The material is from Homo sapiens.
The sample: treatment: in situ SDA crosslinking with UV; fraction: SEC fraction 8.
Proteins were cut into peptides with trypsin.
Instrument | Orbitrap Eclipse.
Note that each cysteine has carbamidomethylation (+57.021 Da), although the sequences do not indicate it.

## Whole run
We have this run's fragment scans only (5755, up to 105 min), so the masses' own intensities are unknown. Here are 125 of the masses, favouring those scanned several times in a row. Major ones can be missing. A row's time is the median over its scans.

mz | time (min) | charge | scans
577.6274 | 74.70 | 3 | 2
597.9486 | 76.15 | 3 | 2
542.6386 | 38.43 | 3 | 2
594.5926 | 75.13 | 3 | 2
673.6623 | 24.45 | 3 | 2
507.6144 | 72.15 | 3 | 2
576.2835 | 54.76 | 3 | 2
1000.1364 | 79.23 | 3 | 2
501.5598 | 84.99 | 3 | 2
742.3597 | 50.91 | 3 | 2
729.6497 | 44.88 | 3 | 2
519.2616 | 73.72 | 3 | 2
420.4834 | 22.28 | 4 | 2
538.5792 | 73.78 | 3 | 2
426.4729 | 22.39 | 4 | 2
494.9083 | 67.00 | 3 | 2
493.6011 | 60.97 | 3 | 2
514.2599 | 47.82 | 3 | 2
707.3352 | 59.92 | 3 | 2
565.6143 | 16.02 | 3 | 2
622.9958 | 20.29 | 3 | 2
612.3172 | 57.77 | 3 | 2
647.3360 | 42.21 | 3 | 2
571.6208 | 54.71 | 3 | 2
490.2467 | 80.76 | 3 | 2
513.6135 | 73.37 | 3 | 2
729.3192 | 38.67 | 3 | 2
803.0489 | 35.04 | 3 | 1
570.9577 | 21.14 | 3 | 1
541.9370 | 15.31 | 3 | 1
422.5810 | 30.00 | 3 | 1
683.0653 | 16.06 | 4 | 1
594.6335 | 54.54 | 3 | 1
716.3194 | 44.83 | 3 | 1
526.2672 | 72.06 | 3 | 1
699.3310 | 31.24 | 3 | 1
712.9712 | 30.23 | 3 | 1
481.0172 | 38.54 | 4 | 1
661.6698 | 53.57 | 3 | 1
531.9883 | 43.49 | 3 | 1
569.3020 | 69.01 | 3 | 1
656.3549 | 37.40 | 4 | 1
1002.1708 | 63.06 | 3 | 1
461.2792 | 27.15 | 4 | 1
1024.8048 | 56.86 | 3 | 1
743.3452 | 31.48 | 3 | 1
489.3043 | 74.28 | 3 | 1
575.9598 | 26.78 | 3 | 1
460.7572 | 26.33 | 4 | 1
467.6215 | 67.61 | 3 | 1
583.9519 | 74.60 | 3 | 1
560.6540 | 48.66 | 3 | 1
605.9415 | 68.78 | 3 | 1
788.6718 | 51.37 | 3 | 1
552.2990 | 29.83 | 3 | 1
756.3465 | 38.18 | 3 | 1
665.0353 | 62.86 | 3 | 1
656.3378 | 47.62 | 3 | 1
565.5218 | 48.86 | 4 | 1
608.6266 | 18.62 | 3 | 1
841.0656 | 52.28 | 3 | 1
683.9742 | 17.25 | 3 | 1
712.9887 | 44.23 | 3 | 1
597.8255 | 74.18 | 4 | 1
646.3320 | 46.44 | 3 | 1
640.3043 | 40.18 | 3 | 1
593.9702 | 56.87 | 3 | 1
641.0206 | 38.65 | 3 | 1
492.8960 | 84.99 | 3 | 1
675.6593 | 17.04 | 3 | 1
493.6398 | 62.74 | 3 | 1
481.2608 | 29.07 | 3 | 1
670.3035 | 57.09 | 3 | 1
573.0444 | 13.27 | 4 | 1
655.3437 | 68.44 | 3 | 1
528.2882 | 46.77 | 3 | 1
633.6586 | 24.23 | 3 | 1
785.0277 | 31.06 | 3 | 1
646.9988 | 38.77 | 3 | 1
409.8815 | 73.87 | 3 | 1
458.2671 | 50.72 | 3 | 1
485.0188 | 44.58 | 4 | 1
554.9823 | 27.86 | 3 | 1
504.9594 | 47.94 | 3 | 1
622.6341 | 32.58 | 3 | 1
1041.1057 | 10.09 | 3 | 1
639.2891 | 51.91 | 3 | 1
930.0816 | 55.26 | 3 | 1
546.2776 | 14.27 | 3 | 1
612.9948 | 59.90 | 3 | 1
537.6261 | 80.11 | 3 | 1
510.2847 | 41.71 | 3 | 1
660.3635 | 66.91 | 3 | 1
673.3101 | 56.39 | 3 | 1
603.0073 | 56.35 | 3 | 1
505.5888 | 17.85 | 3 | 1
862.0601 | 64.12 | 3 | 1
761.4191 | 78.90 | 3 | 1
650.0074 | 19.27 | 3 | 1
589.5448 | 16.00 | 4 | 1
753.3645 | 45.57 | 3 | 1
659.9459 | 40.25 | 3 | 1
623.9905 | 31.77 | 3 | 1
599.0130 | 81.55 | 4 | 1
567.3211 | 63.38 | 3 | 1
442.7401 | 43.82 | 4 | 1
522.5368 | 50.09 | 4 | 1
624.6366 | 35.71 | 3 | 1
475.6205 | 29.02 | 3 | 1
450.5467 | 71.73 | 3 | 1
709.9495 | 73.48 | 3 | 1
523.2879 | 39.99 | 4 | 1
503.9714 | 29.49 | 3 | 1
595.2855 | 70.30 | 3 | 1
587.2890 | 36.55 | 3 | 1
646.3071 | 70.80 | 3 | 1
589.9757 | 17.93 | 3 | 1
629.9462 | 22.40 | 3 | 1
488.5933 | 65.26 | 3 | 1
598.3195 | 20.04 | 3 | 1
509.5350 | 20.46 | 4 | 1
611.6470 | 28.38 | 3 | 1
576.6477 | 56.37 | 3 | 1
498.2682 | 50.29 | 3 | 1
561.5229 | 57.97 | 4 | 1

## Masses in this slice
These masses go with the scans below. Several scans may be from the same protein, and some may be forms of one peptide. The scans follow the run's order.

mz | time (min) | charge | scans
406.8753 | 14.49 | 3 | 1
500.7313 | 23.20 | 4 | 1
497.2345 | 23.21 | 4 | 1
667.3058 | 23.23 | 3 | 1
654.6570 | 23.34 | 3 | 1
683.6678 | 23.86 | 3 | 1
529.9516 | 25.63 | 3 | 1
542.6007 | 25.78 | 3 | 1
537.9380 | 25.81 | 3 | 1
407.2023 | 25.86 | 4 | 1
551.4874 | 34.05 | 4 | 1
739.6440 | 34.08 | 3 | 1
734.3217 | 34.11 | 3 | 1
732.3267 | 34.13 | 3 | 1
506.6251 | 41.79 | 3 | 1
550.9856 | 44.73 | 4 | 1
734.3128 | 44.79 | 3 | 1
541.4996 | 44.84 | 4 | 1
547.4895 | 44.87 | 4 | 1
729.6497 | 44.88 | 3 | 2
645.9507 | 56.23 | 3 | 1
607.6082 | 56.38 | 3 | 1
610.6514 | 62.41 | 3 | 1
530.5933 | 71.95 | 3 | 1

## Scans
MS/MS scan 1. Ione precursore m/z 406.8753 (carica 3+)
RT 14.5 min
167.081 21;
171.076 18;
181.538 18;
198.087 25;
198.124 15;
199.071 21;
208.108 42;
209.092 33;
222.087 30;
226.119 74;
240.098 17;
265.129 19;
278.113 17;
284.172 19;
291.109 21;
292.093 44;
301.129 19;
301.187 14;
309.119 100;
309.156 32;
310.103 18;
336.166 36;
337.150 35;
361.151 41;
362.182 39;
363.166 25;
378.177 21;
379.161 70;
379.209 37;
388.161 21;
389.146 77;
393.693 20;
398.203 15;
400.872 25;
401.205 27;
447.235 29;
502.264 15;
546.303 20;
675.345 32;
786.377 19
Identified fragments: 675.35: y5, 447.24: y3, 401.21: parent-18(3+) M+1, 198.09: b2-18, 400.87: parent-18(3+), 199.07: b2-17, 393.69: y6-17(2+), 546.30: y4, 786.38: y6-17, 284.17: y2, 502.26: y8(2+), 398.20: b4-18
Ranking: {"QSSLQEVYHK": "secure"}
From: Proteasome subunit alpha type-5 (PSMA5, P28066)

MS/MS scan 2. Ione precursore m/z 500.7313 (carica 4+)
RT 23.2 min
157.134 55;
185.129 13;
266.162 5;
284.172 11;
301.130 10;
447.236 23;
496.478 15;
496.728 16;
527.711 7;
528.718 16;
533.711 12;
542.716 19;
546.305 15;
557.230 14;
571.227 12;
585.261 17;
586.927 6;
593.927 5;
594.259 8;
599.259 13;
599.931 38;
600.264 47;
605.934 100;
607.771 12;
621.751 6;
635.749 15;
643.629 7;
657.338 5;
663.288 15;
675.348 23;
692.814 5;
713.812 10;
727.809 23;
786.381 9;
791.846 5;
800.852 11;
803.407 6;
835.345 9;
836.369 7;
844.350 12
Relative to scan 1, the neutral mass is about 781.29 Da heavier. The peaks in common include that scan's y2, y3, y4 and y5.
Identified fragments: 605.93: y17(3+), 157.13: a2, 447.24: y3, 675.35: y5, 496.73: parent-17(4+) M+1, 546.31: y4, 496.48: parent-17(4+), 185.13: b2, 800.85: y14(2+), 284.17: y2, 301.13: internal-YH, 786.38: y6-17, 836.37: y15(2+), 643.63: y18(3+), 803.41: y6, 586.93: y16(3+), 657.34: y5-18, 791.85: y14-18(2+), 266.16: y2-18
Ranking: {"AIGSASEGAQSSLQEVYHK, carrying a calcium ion in place of two protons (+37.947 Da) at an undetermined site": "probable"}
From: Proteasome subunit alpha type-5 (PSMA5, P28066)

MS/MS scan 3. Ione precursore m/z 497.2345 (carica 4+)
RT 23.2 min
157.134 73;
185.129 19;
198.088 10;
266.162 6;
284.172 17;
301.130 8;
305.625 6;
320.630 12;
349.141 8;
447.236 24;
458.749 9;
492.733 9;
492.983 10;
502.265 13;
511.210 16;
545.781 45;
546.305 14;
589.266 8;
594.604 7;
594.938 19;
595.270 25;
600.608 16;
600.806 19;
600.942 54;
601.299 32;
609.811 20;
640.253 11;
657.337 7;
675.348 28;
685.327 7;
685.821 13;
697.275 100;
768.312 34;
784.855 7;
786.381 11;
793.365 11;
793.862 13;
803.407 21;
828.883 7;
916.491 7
Relative to scan 2, this peptide measures about 13.99 Da lighter. Shared peaks include scan 2's b2, y2, y3, y4, y5 and y6. Moved by the same mass, divided by the ion's charge: that scan's y14(2+) to 793.86.
Identified fragments: 697.28: b8, 157.13: a2, 545.78: y9(2+), 768.31: b9, 601.30: y10-17(2+), 675.35: y5, 447.24: y3, 803.41: y6, 609.81: y10(2+), 600.81: y10-18(2+), 185.13: b2, 284.17: y2, 546.31: y4, 793.86: y14(2+), 502.27: y8(2+), 640.25: b7, 786.38: y6-17, 492.98: parent-17(4+), 492.73: parent-18(4+), 458.75: y7(2+), 301.13: internal-YH, 657.34: y5-18, 916.49: y7, 784.86: y14-18(2+), 266.16: y2-18
Ranking: {"AIGSASEGAQSSLQEVYHK + an aluminium ion in place of three protons (+23.958 Da) (site open)": "probable"}
From: Proteasome subunit alpha type-5 (PSMA5, P28066)

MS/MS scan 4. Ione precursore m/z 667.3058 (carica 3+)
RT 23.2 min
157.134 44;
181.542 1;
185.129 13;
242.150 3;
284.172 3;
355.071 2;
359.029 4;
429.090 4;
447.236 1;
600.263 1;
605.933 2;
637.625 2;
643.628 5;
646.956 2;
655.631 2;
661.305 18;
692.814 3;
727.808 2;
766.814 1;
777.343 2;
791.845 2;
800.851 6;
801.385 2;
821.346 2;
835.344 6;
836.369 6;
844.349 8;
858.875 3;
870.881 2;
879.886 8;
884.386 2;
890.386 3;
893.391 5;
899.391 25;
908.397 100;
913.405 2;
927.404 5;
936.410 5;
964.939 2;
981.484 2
Identified fragments: 908.40: y17(2+), 157.13: a2, 899.39: y17-18(2+), 661.31: parent-18(3+), 185.13: b2, 879.89: y16(2+), 836.37: y15(2+), 800.85: y14(2+), 643.63: y18(3+), 927.40: b18(2+), 242.15: b3, 284.17: y2, 964.94: y18(2+), 605.93: y17(3+), 870.88: y16-18(2+), 791.85: y14-18(2+), 447.24: y3
Ranking: {"AIGSASEGAQSSLQEVYHK + a calcium ion in place of two protons (+37.947 Da) (site open)": "uncertain"}
From: Proteasome subunit alpha type-5 (PSMA5, P28066), if the peptide is right

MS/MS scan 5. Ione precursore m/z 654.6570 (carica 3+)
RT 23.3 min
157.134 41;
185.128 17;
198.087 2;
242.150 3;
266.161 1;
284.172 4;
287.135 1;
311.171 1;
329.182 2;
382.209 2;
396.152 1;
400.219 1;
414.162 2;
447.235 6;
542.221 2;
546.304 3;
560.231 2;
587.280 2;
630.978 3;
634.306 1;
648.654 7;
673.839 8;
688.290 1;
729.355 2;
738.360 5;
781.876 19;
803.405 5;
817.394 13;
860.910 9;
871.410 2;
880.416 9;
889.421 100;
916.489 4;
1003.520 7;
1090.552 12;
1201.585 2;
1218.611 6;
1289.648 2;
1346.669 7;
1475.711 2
Against scan 3, this peptide measures about 23.96 Da lighter. The peaks in common include scan 3's b2, y2, y3, y4, y6 and y7. Shifted by that mass, divided by the ion's charge: that scan's y14(2+) to 781.88.
Identified fragments: 889.42: y17(2+), 157.13: a2, 781.88: y14(2+), 185.13: b2, 817.39: y15(2+), 1090.55: y9, 880.42: y17-18(2+), 860.91: y16(2+), 673.84: y12(2+), 648.65: parent-18(3+), 1003.52: y8, 1346.67: y12, 447.24: y3, 1218.61: y10, 738.36: y13(2+), 803.41: y6, 284.17: y2, 916.49: y7, 242.15: b3, 546.30: y4, 630.98: y18(3+), 1289.65: y11, 1201.59: y10-17, 329.18: b4, 382.21: b5-18, 729.36: y13-18(2+), 1475.71: y13, 287.14: internal-AQS, 400.22: b5, 311.17: b4-18, 266.16: y2-18
Ranking: {"AIGSASEGAQSSLQEVYHK": "secure"}
From: Proteasome subunit alpha type-5 (PSMA5, P28066)

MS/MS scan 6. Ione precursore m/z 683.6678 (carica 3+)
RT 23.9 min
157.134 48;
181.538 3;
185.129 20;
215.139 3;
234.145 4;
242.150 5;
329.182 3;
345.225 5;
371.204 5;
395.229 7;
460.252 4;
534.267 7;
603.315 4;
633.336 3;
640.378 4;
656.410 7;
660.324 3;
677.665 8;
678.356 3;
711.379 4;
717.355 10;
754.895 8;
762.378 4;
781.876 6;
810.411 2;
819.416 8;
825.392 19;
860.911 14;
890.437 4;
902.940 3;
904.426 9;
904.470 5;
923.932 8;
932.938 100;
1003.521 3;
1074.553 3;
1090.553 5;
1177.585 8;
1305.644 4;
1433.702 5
Relative to scan 5, the neutral mass is about 87.03 Da heavier. Recurring here: that scan's b2, b3 and b4. Moved by the same mass: scan 5's y2 to 371.20 (y3 here), y3 to 534.27 (y4 here), y4 to 633.34 (y5 here), y6 to 890.44 (y7 here), y7 to 1003.52 (y8 here).
Identified fragments: 932.94: y18(2+), 157.13: a2, 185.13: b2, 825.39: y15(2+), 860.91: y16(2+), 717.36: y13(2+), 904.43: y17(2+), 923.93: y18-18(2+), 677.67: parent-18(3+), 1177.59: y10, 534.27: y4, 781.88: y14(2+), 242.15: b3, 371.20: y3, 1090.55: y9, 1433.70: y13, 890.44: y7, 234.15: y2, 762.38: y6, 1305.64: y11, 633.34: y5, 1003.52: y8, 329.18: b4
Ranking: {"AIGSASEGAQSSLQEVYHKS": "secure"}
From: Proteasome subunit alpha type-5 (PSMA5, P28066)

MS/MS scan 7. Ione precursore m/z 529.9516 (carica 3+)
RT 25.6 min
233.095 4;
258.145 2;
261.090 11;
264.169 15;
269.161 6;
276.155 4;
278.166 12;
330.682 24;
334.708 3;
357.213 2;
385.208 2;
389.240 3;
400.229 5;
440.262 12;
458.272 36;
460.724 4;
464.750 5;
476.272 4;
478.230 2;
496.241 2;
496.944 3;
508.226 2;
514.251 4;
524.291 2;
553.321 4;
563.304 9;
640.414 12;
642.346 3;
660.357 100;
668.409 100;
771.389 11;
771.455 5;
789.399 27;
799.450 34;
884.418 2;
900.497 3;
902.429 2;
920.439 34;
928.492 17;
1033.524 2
Identified fragments: 660.36: y6, 668.41: b6, 458.27: b4, 799.45: b7, 920.44: y8, 789.40: y7, 330.68: y6(2+), 928.49: b8, 440.26: b4-18, 640.41: a6, 278.17: b5(2+), 771.39: y7-18, 261.09: internal-ME, 563.30: y5, 269.16: b5-18(2+), 464.75: b8(2+), 400.23: b7(2+), 771.46: a7, 476.27: y4, 514.25: internal-PSSIE, 276.16: y2, 460.72: y8(2+), 233.10: internal-ME-28, 334.71: b6(2+), 900.50: a8, 389.24: y3, 642.35: y6-18, 258.15: y2-18, 902.43: y8-18, 1033.52: y9, 385.21: internal-PSSI
Ranking: {"RITSPLMEPSSIEK": "secure"}
From: Proteasome subunit alpha type-5 (PSMA5, P28066)

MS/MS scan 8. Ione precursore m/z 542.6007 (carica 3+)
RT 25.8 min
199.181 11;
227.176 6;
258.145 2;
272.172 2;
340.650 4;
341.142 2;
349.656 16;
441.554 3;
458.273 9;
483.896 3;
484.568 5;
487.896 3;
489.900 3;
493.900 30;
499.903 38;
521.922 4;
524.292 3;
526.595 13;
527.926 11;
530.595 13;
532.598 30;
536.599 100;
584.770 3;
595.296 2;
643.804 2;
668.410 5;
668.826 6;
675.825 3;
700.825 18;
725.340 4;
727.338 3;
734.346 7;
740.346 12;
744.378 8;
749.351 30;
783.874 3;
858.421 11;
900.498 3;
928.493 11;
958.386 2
Identified fragments: nothing assigned
Ranking: unassigned

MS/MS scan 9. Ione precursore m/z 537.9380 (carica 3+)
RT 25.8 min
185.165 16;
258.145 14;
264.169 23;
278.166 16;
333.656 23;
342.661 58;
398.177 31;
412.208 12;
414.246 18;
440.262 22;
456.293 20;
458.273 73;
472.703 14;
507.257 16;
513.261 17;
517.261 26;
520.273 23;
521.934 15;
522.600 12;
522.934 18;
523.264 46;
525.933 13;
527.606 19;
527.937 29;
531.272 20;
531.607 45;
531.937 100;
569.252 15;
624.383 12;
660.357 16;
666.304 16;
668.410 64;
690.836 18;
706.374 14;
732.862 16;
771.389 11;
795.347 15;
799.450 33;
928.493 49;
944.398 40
Identified fragments: 531.94: parent-18(3+), 458.27: b4, 668.41: b6, 342.66: y6(2+), 928.49: b8, 944.40: y8, 799.45: b7, 398.18: y7-18(2+), 333.66: y6-18(2+), 440.26: b4-18, 278.17: b5(2+), 666.30: y6-18, 795.35: y7-18, 569.25: y5-18, 472.70: y8(2+)
Ranking: {"RITSPLMEPSSIEK and an aluminium ion in place of three protons (+23.958 Da), position not fixed by the fragments": "uncertain"}
From: Proteasome subunit alpha type-5 (PSMA5, P28066), if the peptide is right

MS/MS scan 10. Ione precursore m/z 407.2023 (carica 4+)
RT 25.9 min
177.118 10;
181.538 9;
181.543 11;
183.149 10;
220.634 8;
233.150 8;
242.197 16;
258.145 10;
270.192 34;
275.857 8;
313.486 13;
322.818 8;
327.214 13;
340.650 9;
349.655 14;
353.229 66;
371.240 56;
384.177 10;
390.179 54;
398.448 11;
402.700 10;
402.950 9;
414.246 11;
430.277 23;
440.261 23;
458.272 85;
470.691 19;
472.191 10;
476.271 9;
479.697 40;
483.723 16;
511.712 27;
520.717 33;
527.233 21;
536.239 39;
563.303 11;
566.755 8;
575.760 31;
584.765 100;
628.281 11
Against scan 7, the neutral mass is about 37.95 Da heavier. The peaks in common include that scan's b4, y4 and y5. Moved by the same mass, divided by the ion's charge: that scan's b8(2+) to 483.72, y8(2+) to 479.70.
Identified fragments: 584.77: y10(2+), 458.27: b4, 353.23: b3-18, 371.24: b3, 479.70: y8(2+), 536.24: y9(2+), 270.19: b2, 575.76: b10(2+), 440.26: b4-18, 430.28: a4, 527.23: y9-18(2+), 470.69: y8-18(2+), 242.20: a2, 483.72: b8(2+), 628.28: y11(2+), 563.30: y5, 177.12: b3-18(2+), 402.70: parent-18(4+), 258.15: y2-18, 476.27: y4, 402.95: parent-17(4+), 220.63: b4-18(2+), 566.76: b10-18(2+)
Ranking: {"RITSPLMEPSSIEK plus a calcium ion in place of two protons (+37.947 Da), site not determined": "probable"}
From: Proteasome subunit alpha type-5 (PSMA5, P28066)

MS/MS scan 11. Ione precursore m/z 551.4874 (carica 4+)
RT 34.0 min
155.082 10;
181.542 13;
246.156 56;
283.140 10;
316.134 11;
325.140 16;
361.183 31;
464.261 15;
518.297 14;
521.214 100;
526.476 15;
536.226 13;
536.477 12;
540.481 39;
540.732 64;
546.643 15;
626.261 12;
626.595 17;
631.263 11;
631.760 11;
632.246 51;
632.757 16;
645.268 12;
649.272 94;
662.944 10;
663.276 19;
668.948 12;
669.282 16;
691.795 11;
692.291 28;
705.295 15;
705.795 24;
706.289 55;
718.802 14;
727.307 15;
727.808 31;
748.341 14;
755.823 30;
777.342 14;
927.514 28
Identified fragments: 521.21: y4, 649.27: y5, 246.16: y2, 632.25: y5-17, 361.18: y3, 325.14: y5(2+), 748.34: y6, 316.13: y5-18(2+), 631.26: y5-18, 155.08: b2, 283.14: b3
Ranking: {"GPQLFHM[Oxidation]DPSGTFVQCDAR, carrying an aluminium ion in place of three protons (+23.958 Da) at an undetermined site": "uncertain"}
From: Proteasome subunit alpha type-5 (PSMA5, P28066), if the peptide is right

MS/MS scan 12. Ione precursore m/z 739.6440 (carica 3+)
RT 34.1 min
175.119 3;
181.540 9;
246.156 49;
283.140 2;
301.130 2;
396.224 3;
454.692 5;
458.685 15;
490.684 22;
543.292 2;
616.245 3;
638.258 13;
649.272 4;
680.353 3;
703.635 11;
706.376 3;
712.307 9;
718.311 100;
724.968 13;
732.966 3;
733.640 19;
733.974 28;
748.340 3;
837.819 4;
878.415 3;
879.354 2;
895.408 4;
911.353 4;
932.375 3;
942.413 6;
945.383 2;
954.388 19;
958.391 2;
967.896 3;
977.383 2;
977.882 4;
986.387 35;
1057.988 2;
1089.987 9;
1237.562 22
Identified fragments: 718.31: parent-64(3+), 246.16: y2, 986.39: b17(2+), 733.97: parent-17(3+), 1237.56: y11, 490.68: b8(2+), 733.64: parent-18(3+), 977.88: b17-17(2+), 911.35: y15(2+), 837.82: y14(2+), 895.41: y7, 649.27: y5, 748.34: y6, 967.90: y16(2+), 175.12: y1, 680.35: b6, 396.22: b4, 283.14: b3, 879.35: y15-64(2+), 977.38: b17-18(2+), 543.29: b5
Ranking: {"GPQLFHM[Oxidation]DPSGTFVQCDAR and a calcium ion in place of two protons (+37.947 Da), position not fixed by the fragments": "probable"}
From: Proteasome subunit alpha type-5 (PSMA5, P28066)

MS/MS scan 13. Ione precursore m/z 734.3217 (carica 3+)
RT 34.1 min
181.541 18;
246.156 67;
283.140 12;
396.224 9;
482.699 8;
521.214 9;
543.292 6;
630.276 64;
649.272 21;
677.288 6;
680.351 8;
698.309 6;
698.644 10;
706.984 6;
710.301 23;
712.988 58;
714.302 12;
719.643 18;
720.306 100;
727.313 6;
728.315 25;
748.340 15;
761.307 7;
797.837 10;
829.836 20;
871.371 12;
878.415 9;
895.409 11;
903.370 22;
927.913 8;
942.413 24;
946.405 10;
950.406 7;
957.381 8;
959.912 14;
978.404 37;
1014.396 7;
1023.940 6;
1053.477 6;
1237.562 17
Relative to scan 12, the neutral mass is about 15.97 Da lighter. Recurring here: that scan's b4, b5, b6, y2, y5, y6, y7 and y11. Shifted by that mass, divided by the ion's charge: that scan's b8(2+) to 482.70, b17(2+) to 978.40, y14(2+) to 829.84, y15(2+) to 903.37, y16(2+) to 959.91.
Identified fragments: 246.16: y2, 712.99: parent-64(3+), 978.40: b17(2+), 728.32: parent-18(3+), 903.37: y15(2+), 649.27: y5, 829.84: y14(2+), 1237.56: y11, 748.34: y6, 959.91: y16(2+), 283.14: b3, 871.37: y15-64(2+), 895.41: y7, 797.84: y14-64(2+), 396.22: b4, 521.21: y4, 927.91: y16-64(2+), 482.70: b8(2+), 680.35: b6, 761.31: y13(2+), 1023.94: y17(2+), 1053.48: y9, 543.29: b5, 727.31: b13(2+)
Ranking: {"GPQLFHM[Oxidation]DPSGTFVQCDAR with a sodium ion in place of a proton (+21.982 Da); the site is not settled": "probable"}
From: Proteasome subunit alpha type-5 (PSMA5, P28066)

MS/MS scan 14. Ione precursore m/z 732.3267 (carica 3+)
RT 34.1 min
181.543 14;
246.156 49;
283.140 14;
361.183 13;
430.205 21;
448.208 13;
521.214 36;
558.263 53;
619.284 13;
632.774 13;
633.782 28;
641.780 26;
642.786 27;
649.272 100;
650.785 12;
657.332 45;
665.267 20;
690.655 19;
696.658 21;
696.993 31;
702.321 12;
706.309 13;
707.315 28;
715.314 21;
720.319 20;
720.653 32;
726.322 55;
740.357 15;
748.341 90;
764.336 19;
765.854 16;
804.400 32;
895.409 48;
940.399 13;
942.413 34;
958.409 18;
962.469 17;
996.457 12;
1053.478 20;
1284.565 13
Compared with scan 13, this peptide measures about 5.99 Da lighter. Shared peaks include scan 13's b3, y2, y4, y5, y6, y7 and y9.
Identified fragments: 649.27: y5, 748.34: y6, 726.32: parent-18(3+), 246.16: y2, 895.41: y7, 521.21: y4, 641.78: b12-18(2+), 715.31: b13-18(2+), 1053.48: y9, 958.41: b8, 283.14: b3, 361.18: y3, 940.40: b8-18, 619.28: y11(2+), 448.21: y7(2+), 996.46: y8, 650.79: b12(2+)
Ranking: {"GPQLFHM[Dioxidation]DPSGTFVQCDAR": "favoured"}
From: Proteasome subunit alpha type-5 (PSMA5, P28066), if the peptide is right

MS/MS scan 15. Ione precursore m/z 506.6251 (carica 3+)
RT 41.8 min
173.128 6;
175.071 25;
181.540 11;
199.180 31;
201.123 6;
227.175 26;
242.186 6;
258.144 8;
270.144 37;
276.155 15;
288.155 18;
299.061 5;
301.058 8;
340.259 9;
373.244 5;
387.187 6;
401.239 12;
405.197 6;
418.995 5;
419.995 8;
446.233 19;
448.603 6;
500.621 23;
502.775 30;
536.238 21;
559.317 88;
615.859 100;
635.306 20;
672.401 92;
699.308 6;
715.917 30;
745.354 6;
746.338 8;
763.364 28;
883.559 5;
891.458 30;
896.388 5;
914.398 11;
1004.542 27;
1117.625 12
Identified fragments: 615.86: y10(2+), 672.40: y11(2+), 559.32: y9(2+), 270.14: b3-18, 199.18: internal-LI-28, 502.78: y8(2+), 891.46: y7, 715.92: y12(2+), 763.36: y6, 1004.54: y8, 227.18: internal-LI, 175.07: b2, 500.62: parent-18(3+), 536.24: y4, 635.31: y5, 446.23: y7(2+), 288.16: b3, 276.16: y2, 401.24: b4, 1117.63: y9, 340.26: internal-LII, 746.34: y6-17, 258.14: y2-18, 405.20: y3, 201.12: internal-SL, 745.35: y6-18, 173.13: internal-SL-28, 448.60: y11(3+), 387.19: y3-18, 242.19: internal-LK, 883.56: b8, 373.24: a4
Ranking: {"SSLIILKQVMEEK": "secure"}
From: Proteasome subunit alpha type-5 (PSMA5, P28066)

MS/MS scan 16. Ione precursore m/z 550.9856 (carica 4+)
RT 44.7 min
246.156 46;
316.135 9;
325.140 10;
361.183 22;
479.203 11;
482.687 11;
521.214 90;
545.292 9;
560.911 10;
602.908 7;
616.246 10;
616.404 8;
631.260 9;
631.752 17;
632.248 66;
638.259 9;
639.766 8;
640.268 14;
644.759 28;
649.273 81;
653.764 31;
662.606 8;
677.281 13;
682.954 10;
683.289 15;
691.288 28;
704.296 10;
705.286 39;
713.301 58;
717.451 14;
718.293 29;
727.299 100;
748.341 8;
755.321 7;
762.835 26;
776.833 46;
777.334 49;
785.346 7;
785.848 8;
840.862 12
Compared with scan 12, this peptide measures about 16.00 Da lighter. Recurring here: scan 12's y2, y5 and y6. Moved by the same mass, divided by the ion's charge: that scan's b8(2+) to 482.69.
Identified fragments: 727.30: b13(2+), 521.21: y4, 649.27: y5, 632.25: y5-17, 777.33: b14(2+) M+1, 246.16: y2, 776.83: b14(2+), 653.76: b12(2+), 718.29: b13-18(2+), 644.76: b12-18(2+), 361.18: y3, 683.29: y17(3+) M+1, 640.27: y16(3+), 840.86: b15(2+), 482.69: b8(2+), 325.14: y5(2+), 682.95: y17(3+), 631.26: y5-18, 316.14: y5-18(2+), 748.34: y6
Ranking: {"GPQLFHMDPSGTFVQCDAR + a calcium ion in place of two protons (+37.947 Da) (site open)": "probable"}
From: Proteasome subunit alpha type-5 (PSMA5, P28066)

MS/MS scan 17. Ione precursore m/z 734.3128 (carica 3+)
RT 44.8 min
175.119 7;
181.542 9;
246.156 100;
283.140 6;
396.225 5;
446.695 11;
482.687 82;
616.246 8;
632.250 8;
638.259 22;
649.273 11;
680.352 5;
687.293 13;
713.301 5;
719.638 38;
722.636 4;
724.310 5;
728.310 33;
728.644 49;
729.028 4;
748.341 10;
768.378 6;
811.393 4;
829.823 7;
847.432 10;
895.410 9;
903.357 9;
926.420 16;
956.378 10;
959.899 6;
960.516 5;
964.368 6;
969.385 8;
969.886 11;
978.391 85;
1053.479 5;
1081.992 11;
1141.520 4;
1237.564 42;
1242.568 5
Same neutral mass as scan 16, at another charge and at about the same time. The peaks in common include that scan's b8(2+), y2, y5 and y6.
Identified fragments: 246.16: y2, 978.39: b17(2+), 482.69: b8(2+), 728.64: parent-17(3+), 1237.56: y11, 728.31: parent-18(3+), 969.89: b17-17(2+), 649.27: y5, 748.34: y6, 895.41: y7, 903.36: y15(2+), 632.25: y5-17, 969.39: b17-18(2+), 829.82: y14(2+), 175.12: y1, 959.90: y16(2+), 964.37: b8, 283.14: b3, 680.35: b6, 1053.48: y9, 396.23: b4, 811.39: b7
Ranking: {"GPQLFHMDPSGTFVQCDAR with a calcium ion in place of two protons (+37.947 Da) (unlocalised)": "probable"}
From: Proteasome subunit alpha type-5 (PSMA5, P28066)

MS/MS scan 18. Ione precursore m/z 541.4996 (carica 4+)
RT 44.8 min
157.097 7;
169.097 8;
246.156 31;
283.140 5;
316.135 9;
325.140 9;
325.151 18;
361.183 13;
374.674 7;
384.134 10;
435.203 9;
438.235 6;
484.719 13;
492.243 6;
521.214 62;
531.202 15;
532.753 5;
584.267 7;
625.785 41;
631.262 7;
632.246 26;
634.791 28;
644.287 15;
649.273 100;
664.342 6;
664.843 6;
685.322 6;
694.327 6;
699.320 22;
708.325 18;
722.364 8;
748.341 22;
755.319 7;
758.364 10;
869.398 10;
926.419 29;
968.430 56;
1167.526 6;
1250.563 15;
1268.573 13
Relative to scan 16, the neutral mass is about 37.94 Da lighter. The peaks in common include that scan's y2, y3, y4, y5, y5(2+) and y6. Moved by the same mass, divided by the ion's charge: scan 16's b12(2+) to 634.79, b13(2+) to 708.33.
Identified fragments: 649.27: y5, 521.21: y4, 625.79: b12-18(2+), 246.16: y2, 926.42: b8, 634.79: b12(2+), 632.25: y5-17, 699.32: b13-18(2+), 748.34: y6, 708.33: b13(2+), 1250.56: b12-18, 531.20: internal-FHMD, 361.18: y3, 1268.57: b12, 384.13: internal-HMD, 325.14: y5(2+), 316.14: y5-18(2+), 374.67: y6(2+), 631.26: y5-18, 584.27: b11(2+), 1167.53: b11, 283.14: b3
Ranking: {"GPQLFHMDPSGTFVQCDAR": "secure"}
From: Proteasome subunit alpha type-5 (PSMA5, P28066)

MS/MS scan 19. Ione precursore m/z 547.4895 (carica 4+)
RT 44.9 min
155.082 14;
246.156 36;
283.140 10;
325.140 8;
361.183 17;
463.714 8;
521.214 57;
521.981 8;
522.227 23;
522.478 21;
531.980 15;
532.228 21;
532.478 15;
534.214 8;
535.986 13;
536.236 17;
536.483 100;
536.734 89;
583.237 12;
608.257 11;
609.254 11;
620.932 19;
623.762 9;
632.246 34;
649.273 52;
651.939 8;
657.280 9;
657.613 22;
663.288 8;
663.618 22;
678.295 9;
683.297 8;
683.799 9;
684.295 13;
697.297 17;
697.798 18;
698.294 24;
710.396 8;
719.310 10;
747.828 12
Identified fragments: 521.21: y4, 649.27: y5, 246.16: y2, 632.25: y5-17, 361.18: y3, 155.08: b2, 283.14: b3, 678.30: y17(3+), 325.14: y5(2+)
Ranking: {"GPQLFHMDPSGTFVQCDAR, carrying an aluminium ion in place of three protons (+23.958 Da) at an undetermined site": "uncertain"}
From: Proteasome subunit alpha type-5 (PSMA5, P28066), if the peptide is right

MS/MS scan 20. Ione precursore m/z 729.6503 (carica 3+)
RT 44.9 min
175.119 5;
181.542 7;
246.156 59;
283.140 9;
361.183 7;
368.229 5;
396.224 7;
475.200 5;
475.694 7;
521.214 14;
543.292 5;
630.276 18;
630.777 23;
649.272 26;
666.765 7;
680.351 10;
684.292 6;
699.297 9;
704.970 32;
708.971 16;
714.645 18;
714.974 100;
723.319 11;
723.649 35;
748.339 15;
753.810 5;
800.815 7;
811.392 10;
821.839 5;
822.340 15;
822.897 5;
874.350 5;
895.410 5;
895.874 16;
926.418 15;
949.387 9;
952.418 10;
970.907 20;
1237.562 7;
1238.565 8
Relative to scan 18, the neutral mass is about 23.96 Da heavier. Shared peaks include scan 18's b3, y2, y3, y4, y5 and y6.
Identified fragments: 246.16: y2, 723.65: parent-18(3+), 649.27: y5, 748.34: y6, 521.21: y4, 680.35: b6, 811.39: b7, 283.14: b3, 1238.57: y11 M+1, 475.69: b8(2+), 396.22: b4, 361.18: y3, 1237.56: y11, 895.41: y7, 543.29: b5, 175.12: y1, 368.23: a4
Ranking: {"GPQLFHMDPSGTFVQCDAR, carrying an aluminium ion in place of three protons (+23.958 Da) at an undetermined site": "probable"}
From: Proteasome subunit alpha type-5 (PSMA5, P28066)

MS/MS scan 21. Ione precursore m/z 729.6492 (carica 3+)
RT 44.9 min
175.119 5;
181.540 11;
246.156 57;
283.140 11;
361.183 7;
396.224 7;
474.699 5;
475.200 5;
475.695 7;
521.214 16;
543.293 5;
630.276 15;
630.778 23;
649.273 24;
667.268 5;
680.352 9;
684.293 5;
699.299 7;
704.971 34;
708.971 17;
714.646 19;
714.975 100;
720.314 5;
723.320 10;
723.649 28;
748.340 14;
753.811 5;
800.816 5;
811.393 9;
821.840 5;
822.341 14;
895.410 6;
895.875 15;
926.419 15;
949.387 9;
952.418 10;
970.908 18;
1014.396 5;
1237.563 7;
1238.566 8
Same precursor as scan 20 and at about the same time. Shared peaks include scan 20's y1, y2, y3, y4, y5, y6, y7 and y11.
Identified fragments: 246.16: y2, 723.65: parent-18(3+), 649.27: y5, 521.21: y4, 748.34: y6, 283.14: b3, 811.39: b7, 680.35: b6, 1238.57: y11 M+1, 396.22: b4, 1237.56: y11, 361.18: y3, 475.70: b8(2+), 895.41: y7, 543.29: b5, 175.12: y1
Ranking: {"GPQLFHMDPSGTFVQCDAR plus an aluminium ion in place of three protons (+23.958 Da), site not determined": "probable"}
From: Proteasome subunit alpha type-5 (PSMA5, P28066)

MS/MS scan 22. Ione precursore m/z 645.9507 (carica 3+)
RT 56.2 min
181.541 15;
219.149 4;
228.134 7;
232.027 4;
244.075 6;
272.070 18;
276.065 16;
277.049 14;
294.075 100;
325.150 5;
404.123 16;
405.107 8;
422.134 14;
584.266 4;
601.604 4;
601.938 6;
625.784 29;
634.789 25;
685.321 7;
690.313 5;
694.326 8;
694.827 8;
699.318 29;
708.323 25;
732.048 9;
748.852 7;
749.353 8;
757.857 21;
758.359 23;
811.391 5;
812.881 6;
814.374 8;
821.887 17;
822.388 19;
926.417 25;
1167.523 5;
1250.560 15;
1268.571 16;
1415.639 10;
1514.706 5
Against scan 18, this peptide measures about 227.14 Da lighter. Recurring here: that scan's b8, b11, b11(2+), b12, b12(2+) and b13(2+). Moved by the same mass: that scan's y4 to 294.08 (y2 here), y5 to 422.13 (y3 here).
Identified fragments: 294.08: y2, 699.32: b13-18(2+), 625.78: b12-18(2+), 926.42: b8, 708.32: b13(2+), 634.79: b12(2+), 758.36: b14(2+) M+1, 757.86: b14(2+), 822.39: b15(2+) M+1, 821.89: b15(2+), 404.12: y3-18, 276.07: y2-18, 1268.57: b12, 1250.56: b12-18, 422.13: y3, 1415.64: b13, 749.35: b14-18(2+) M+1, 405.11: y3-17, 748.85: b14-18(2+), 228.13: internal-VQ, 812.88: b15-18(2+), 1167.52: b11, 1514.71: b14, 811.39: b7, 584.27: b11(2+)
Ranking: {"GPQLFHMDPSGTFVQCD": "probable"}
From: Proteasome subunit alpha type-5 (PSMA5, P28066)

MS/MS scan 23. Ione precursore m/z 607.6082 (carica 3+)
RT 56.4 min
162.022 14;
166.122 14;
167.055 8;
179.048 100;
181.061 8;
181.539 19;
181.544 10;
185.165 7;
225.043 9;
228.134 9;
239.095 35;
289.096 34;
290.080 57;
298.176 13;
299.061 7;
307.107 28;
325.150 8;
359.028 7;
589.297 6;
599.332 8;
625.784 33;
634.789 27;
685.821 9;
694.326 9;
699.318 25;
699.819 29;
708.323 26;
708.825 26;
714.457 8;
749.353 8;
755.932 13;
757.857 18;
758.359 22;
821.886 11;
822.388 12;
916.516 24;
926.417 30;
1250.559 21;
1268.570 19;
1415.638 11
Relative to scan 22, this peptide measures about 115.03 Da lighter. Recurring here: that scan's b8, b12, b12(2+), b13, b13(2+), b14(2+) and b15(2+). Shifted by that mass: scan 22's y2 to 179.05 (y1 here), y3 to 307.11 (y2 here).
Identified fragments: 179.05: y1, 290.08: y2-17, 289.10: y2-18, 625.78: b12-18(2+), 926.42: b8, 699.82: b13-18(2+) M+1, 307.11: y2, 634.79: b12(2+), 708.83: b13(2+) M+1, 708.32: b13(2+), 699.32: b13-18(2+), 758.36: b14(2+) M+1, 1250.56: b12-18, 1268.57: b12, 757.86: b14(2+), 822.39: b15(2+) M+1, 821.89: b15(2+), 1415.64: b13, 228.13: internal-VQ, 589.30: internal-PSGTFV
Ranking: {"GPQLFHMDPSGTFVQC": "probable"}
From: Proteasome subunit alpha type-5 (PSMA5, P28066)

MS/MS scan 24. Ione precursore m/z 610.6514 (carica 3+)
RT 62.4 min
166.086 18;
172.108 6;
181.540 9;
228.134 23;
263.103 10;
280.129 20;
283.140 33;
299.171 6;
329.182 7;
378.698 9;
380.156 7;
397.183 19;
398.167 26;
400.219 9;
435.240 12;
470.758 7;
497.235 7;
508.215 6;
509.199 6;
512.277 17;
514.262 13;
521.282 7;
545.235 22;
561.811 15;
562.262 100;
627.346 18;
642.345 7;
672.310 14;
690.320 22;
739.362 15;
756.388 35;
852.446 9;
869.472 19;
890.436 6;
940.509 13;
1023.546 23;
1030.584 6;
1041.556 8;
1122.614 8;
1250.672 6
Identified fragments: 562.26: y5, 756.39: b7, 283.14: internal-QPG, 228.13: b2, 1023.55: b10-18, 690.32: y6, 545.24: y5-17, 280.13: y2, 397.18: internal-PGQN, 869.47: b8, 627.35: b6, 166.09: y1, 739.36: b7-17, 514.26: b5, 940.51: b9, 263.10: y2-17, 400.22: b4, 852.45: b8-17, 1041.56: b10, 1122.61: b11-18, 497.24: b5-17, 329.18: internal-TNI, 1250.67: b12-18, 890.44: y8, 299.17: b3
Ranking: {"LNATNIELATVQPGQNF": "secure"}
From: Proteasome subunit alpha type-5 (PSMA5, P28066)

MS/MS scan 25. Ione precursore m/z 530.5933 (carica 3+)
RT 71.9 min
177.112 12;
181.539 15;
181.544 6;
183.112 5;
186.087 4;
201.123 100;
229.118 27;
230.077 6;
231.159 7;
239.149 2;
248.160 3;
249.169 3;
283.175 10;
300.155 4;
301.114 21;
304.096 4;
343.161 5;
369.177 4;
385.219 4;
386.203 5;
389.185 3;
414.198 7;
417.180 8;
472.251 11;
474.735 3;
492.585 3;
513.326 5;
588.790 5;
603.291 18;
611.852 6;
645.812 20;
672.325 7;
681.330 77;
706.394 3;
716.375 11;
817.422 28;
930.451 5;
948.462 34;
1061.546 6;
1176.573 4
Identified fragments: 201.12: a2, 681.33: y12(2+), 948.46: y8, 817.42: y7, 229.12: b2, 301.11: internal-AND, 645.81: y11(2+), 603.29: y5, 716.38: y6, 472.25: y4, 414.20: b4, 672.33: y12-18(2+), 1061.55: y9, 230.08: internal-ND, 343.16: internal-NDI, 588.79: y10(2+), 386.20: a4, 930.45: y8-18, 300.16: b3, 385.22: y3, 1176.57: y10, 186.09: internal-AN, 248.16: y2, 474.74: y8(2+)
Ranking: {"DLANDIMTLMSHTK": "secure"}
From: AP-3 complex subunit delta-1 (AP3D1, O14617)

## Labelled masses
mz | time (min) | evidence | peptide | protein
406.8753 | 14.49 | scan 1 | QSSLQEVYHK | PSMA5
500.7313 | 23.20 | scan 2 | AIGSASEGAQSSLQEVYHK and a calcium ion in place of two protons (+37.947 Da), position not fixed by the fragments | PSMA5
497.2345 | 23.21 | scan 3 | AIGSASEGAQSSLQEVYHK, carrying an aluminium ion in place of three protons (+23.958 Da) at an undetermined site | PSMA5
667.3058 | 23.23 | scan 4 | AIGSASEGAQSSLQEVYHK with a calcium ion in place of two protons (+37.947 Da); the site is not settled (only a guess) | PSMA5, if the peptide is right
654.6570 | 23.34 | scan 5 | AIGSASEGAQSSLQEVYHK | PSMA5
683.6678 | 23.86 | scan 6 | AIGSASEGAQSSLQEVYHKS | PSMA5
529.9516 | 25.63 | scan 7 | RITSPLMEPSSIEK | PSMA5
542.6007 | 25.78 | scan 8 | unassigned | -
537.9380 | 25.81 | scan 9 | RITSPLMEPSSIEK plus an aluminium ion in place of three protons (+23.958 Da), site not determined (only a guess) | PSMA5, if the peptide is right
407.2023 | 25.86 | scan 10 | RITSPLMEPSSIEK + a calcium ion in place of two protons (+37.947 Da) (site open) | PSMA5
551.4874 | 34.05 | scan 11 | GPQLFHM[Oxidation]DPSGTFVQCDAR with an aluminium ion in place of three protons (+23.958 Da) (unlocalised) (only a guess) | PSMA5, if the peptide is right
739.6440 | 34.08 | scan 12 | GPQLFHM[Oxidation]DPSGTFVQCDAR, carrying a calcium ion in place of two protons (+37.947 Da) at an undetermined site | PSMA5
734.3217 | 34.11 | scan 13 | GPQLFHM[Oxidation]DPSGTFVQCDAR with a sodium ion in place of a proton (+21.982 Da) (unlocalised) | PSMA5
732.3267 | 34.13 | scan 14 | GPQLFHM[Dioxidation]DPSGTFVQCDAR (uncertain) | PSMA5, if the peptide is right
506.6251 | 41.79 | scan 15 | SSLIILKQVMEEK | PSMA5
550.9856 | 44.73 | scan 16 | GPQLFHMDPSGTFVQCDAR with a calcium ion in place of two protons (+37.947 Da); the site is not settled | PSMA5
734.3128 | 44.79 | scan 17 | GPQLFHMDPSGTFVQCDAR and a calcium ion in place of two protons (+37.947 Da), position not fixed by the fragments | PSMA5
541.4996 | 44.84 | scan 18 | GPQLFHMDPSGTFVQCDAR | PSMA5
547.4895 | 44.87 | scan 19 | GPQLFHMDPSGTFVQCDAR with an aluminium ion in place of three protons (+23.958 Da) (unlocalised) (only a guess) | PSMA5, if the peptide is right
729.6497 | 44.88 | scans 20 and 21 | GPQLFHMDPSGTFVQCDAR + an aluminium ion in place of three protons (+23.958 Da) (site open) | PSMA5
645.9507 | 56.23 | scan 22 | GPQLFHMDPSGTFVQCD | PSMA5
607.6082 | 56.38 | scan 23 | GPQLFHMDPSGTFVQC | PSMA5
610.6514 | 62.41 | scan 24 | LNATNIELATVQPGQNF | PSMA5
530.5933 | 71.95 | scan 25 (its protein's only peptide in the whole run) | DLANDIMTLMSHTK | AP3D1 (rests on one peptide)

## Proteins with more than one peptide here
- Scans 1, 2, 3, 5, 6, 7, 10, 12, 13, 15, 16, 17, 18, 20, 21, 22, 23 and 24: 9 peptides of Proteasome subunit alpha type-5 (PSMA5, P28066). These scans cover residues 53-66, 150-188 and 197-226 of its 241 residues. Scans 4, 9, 11, 14 and 19 may belong here too.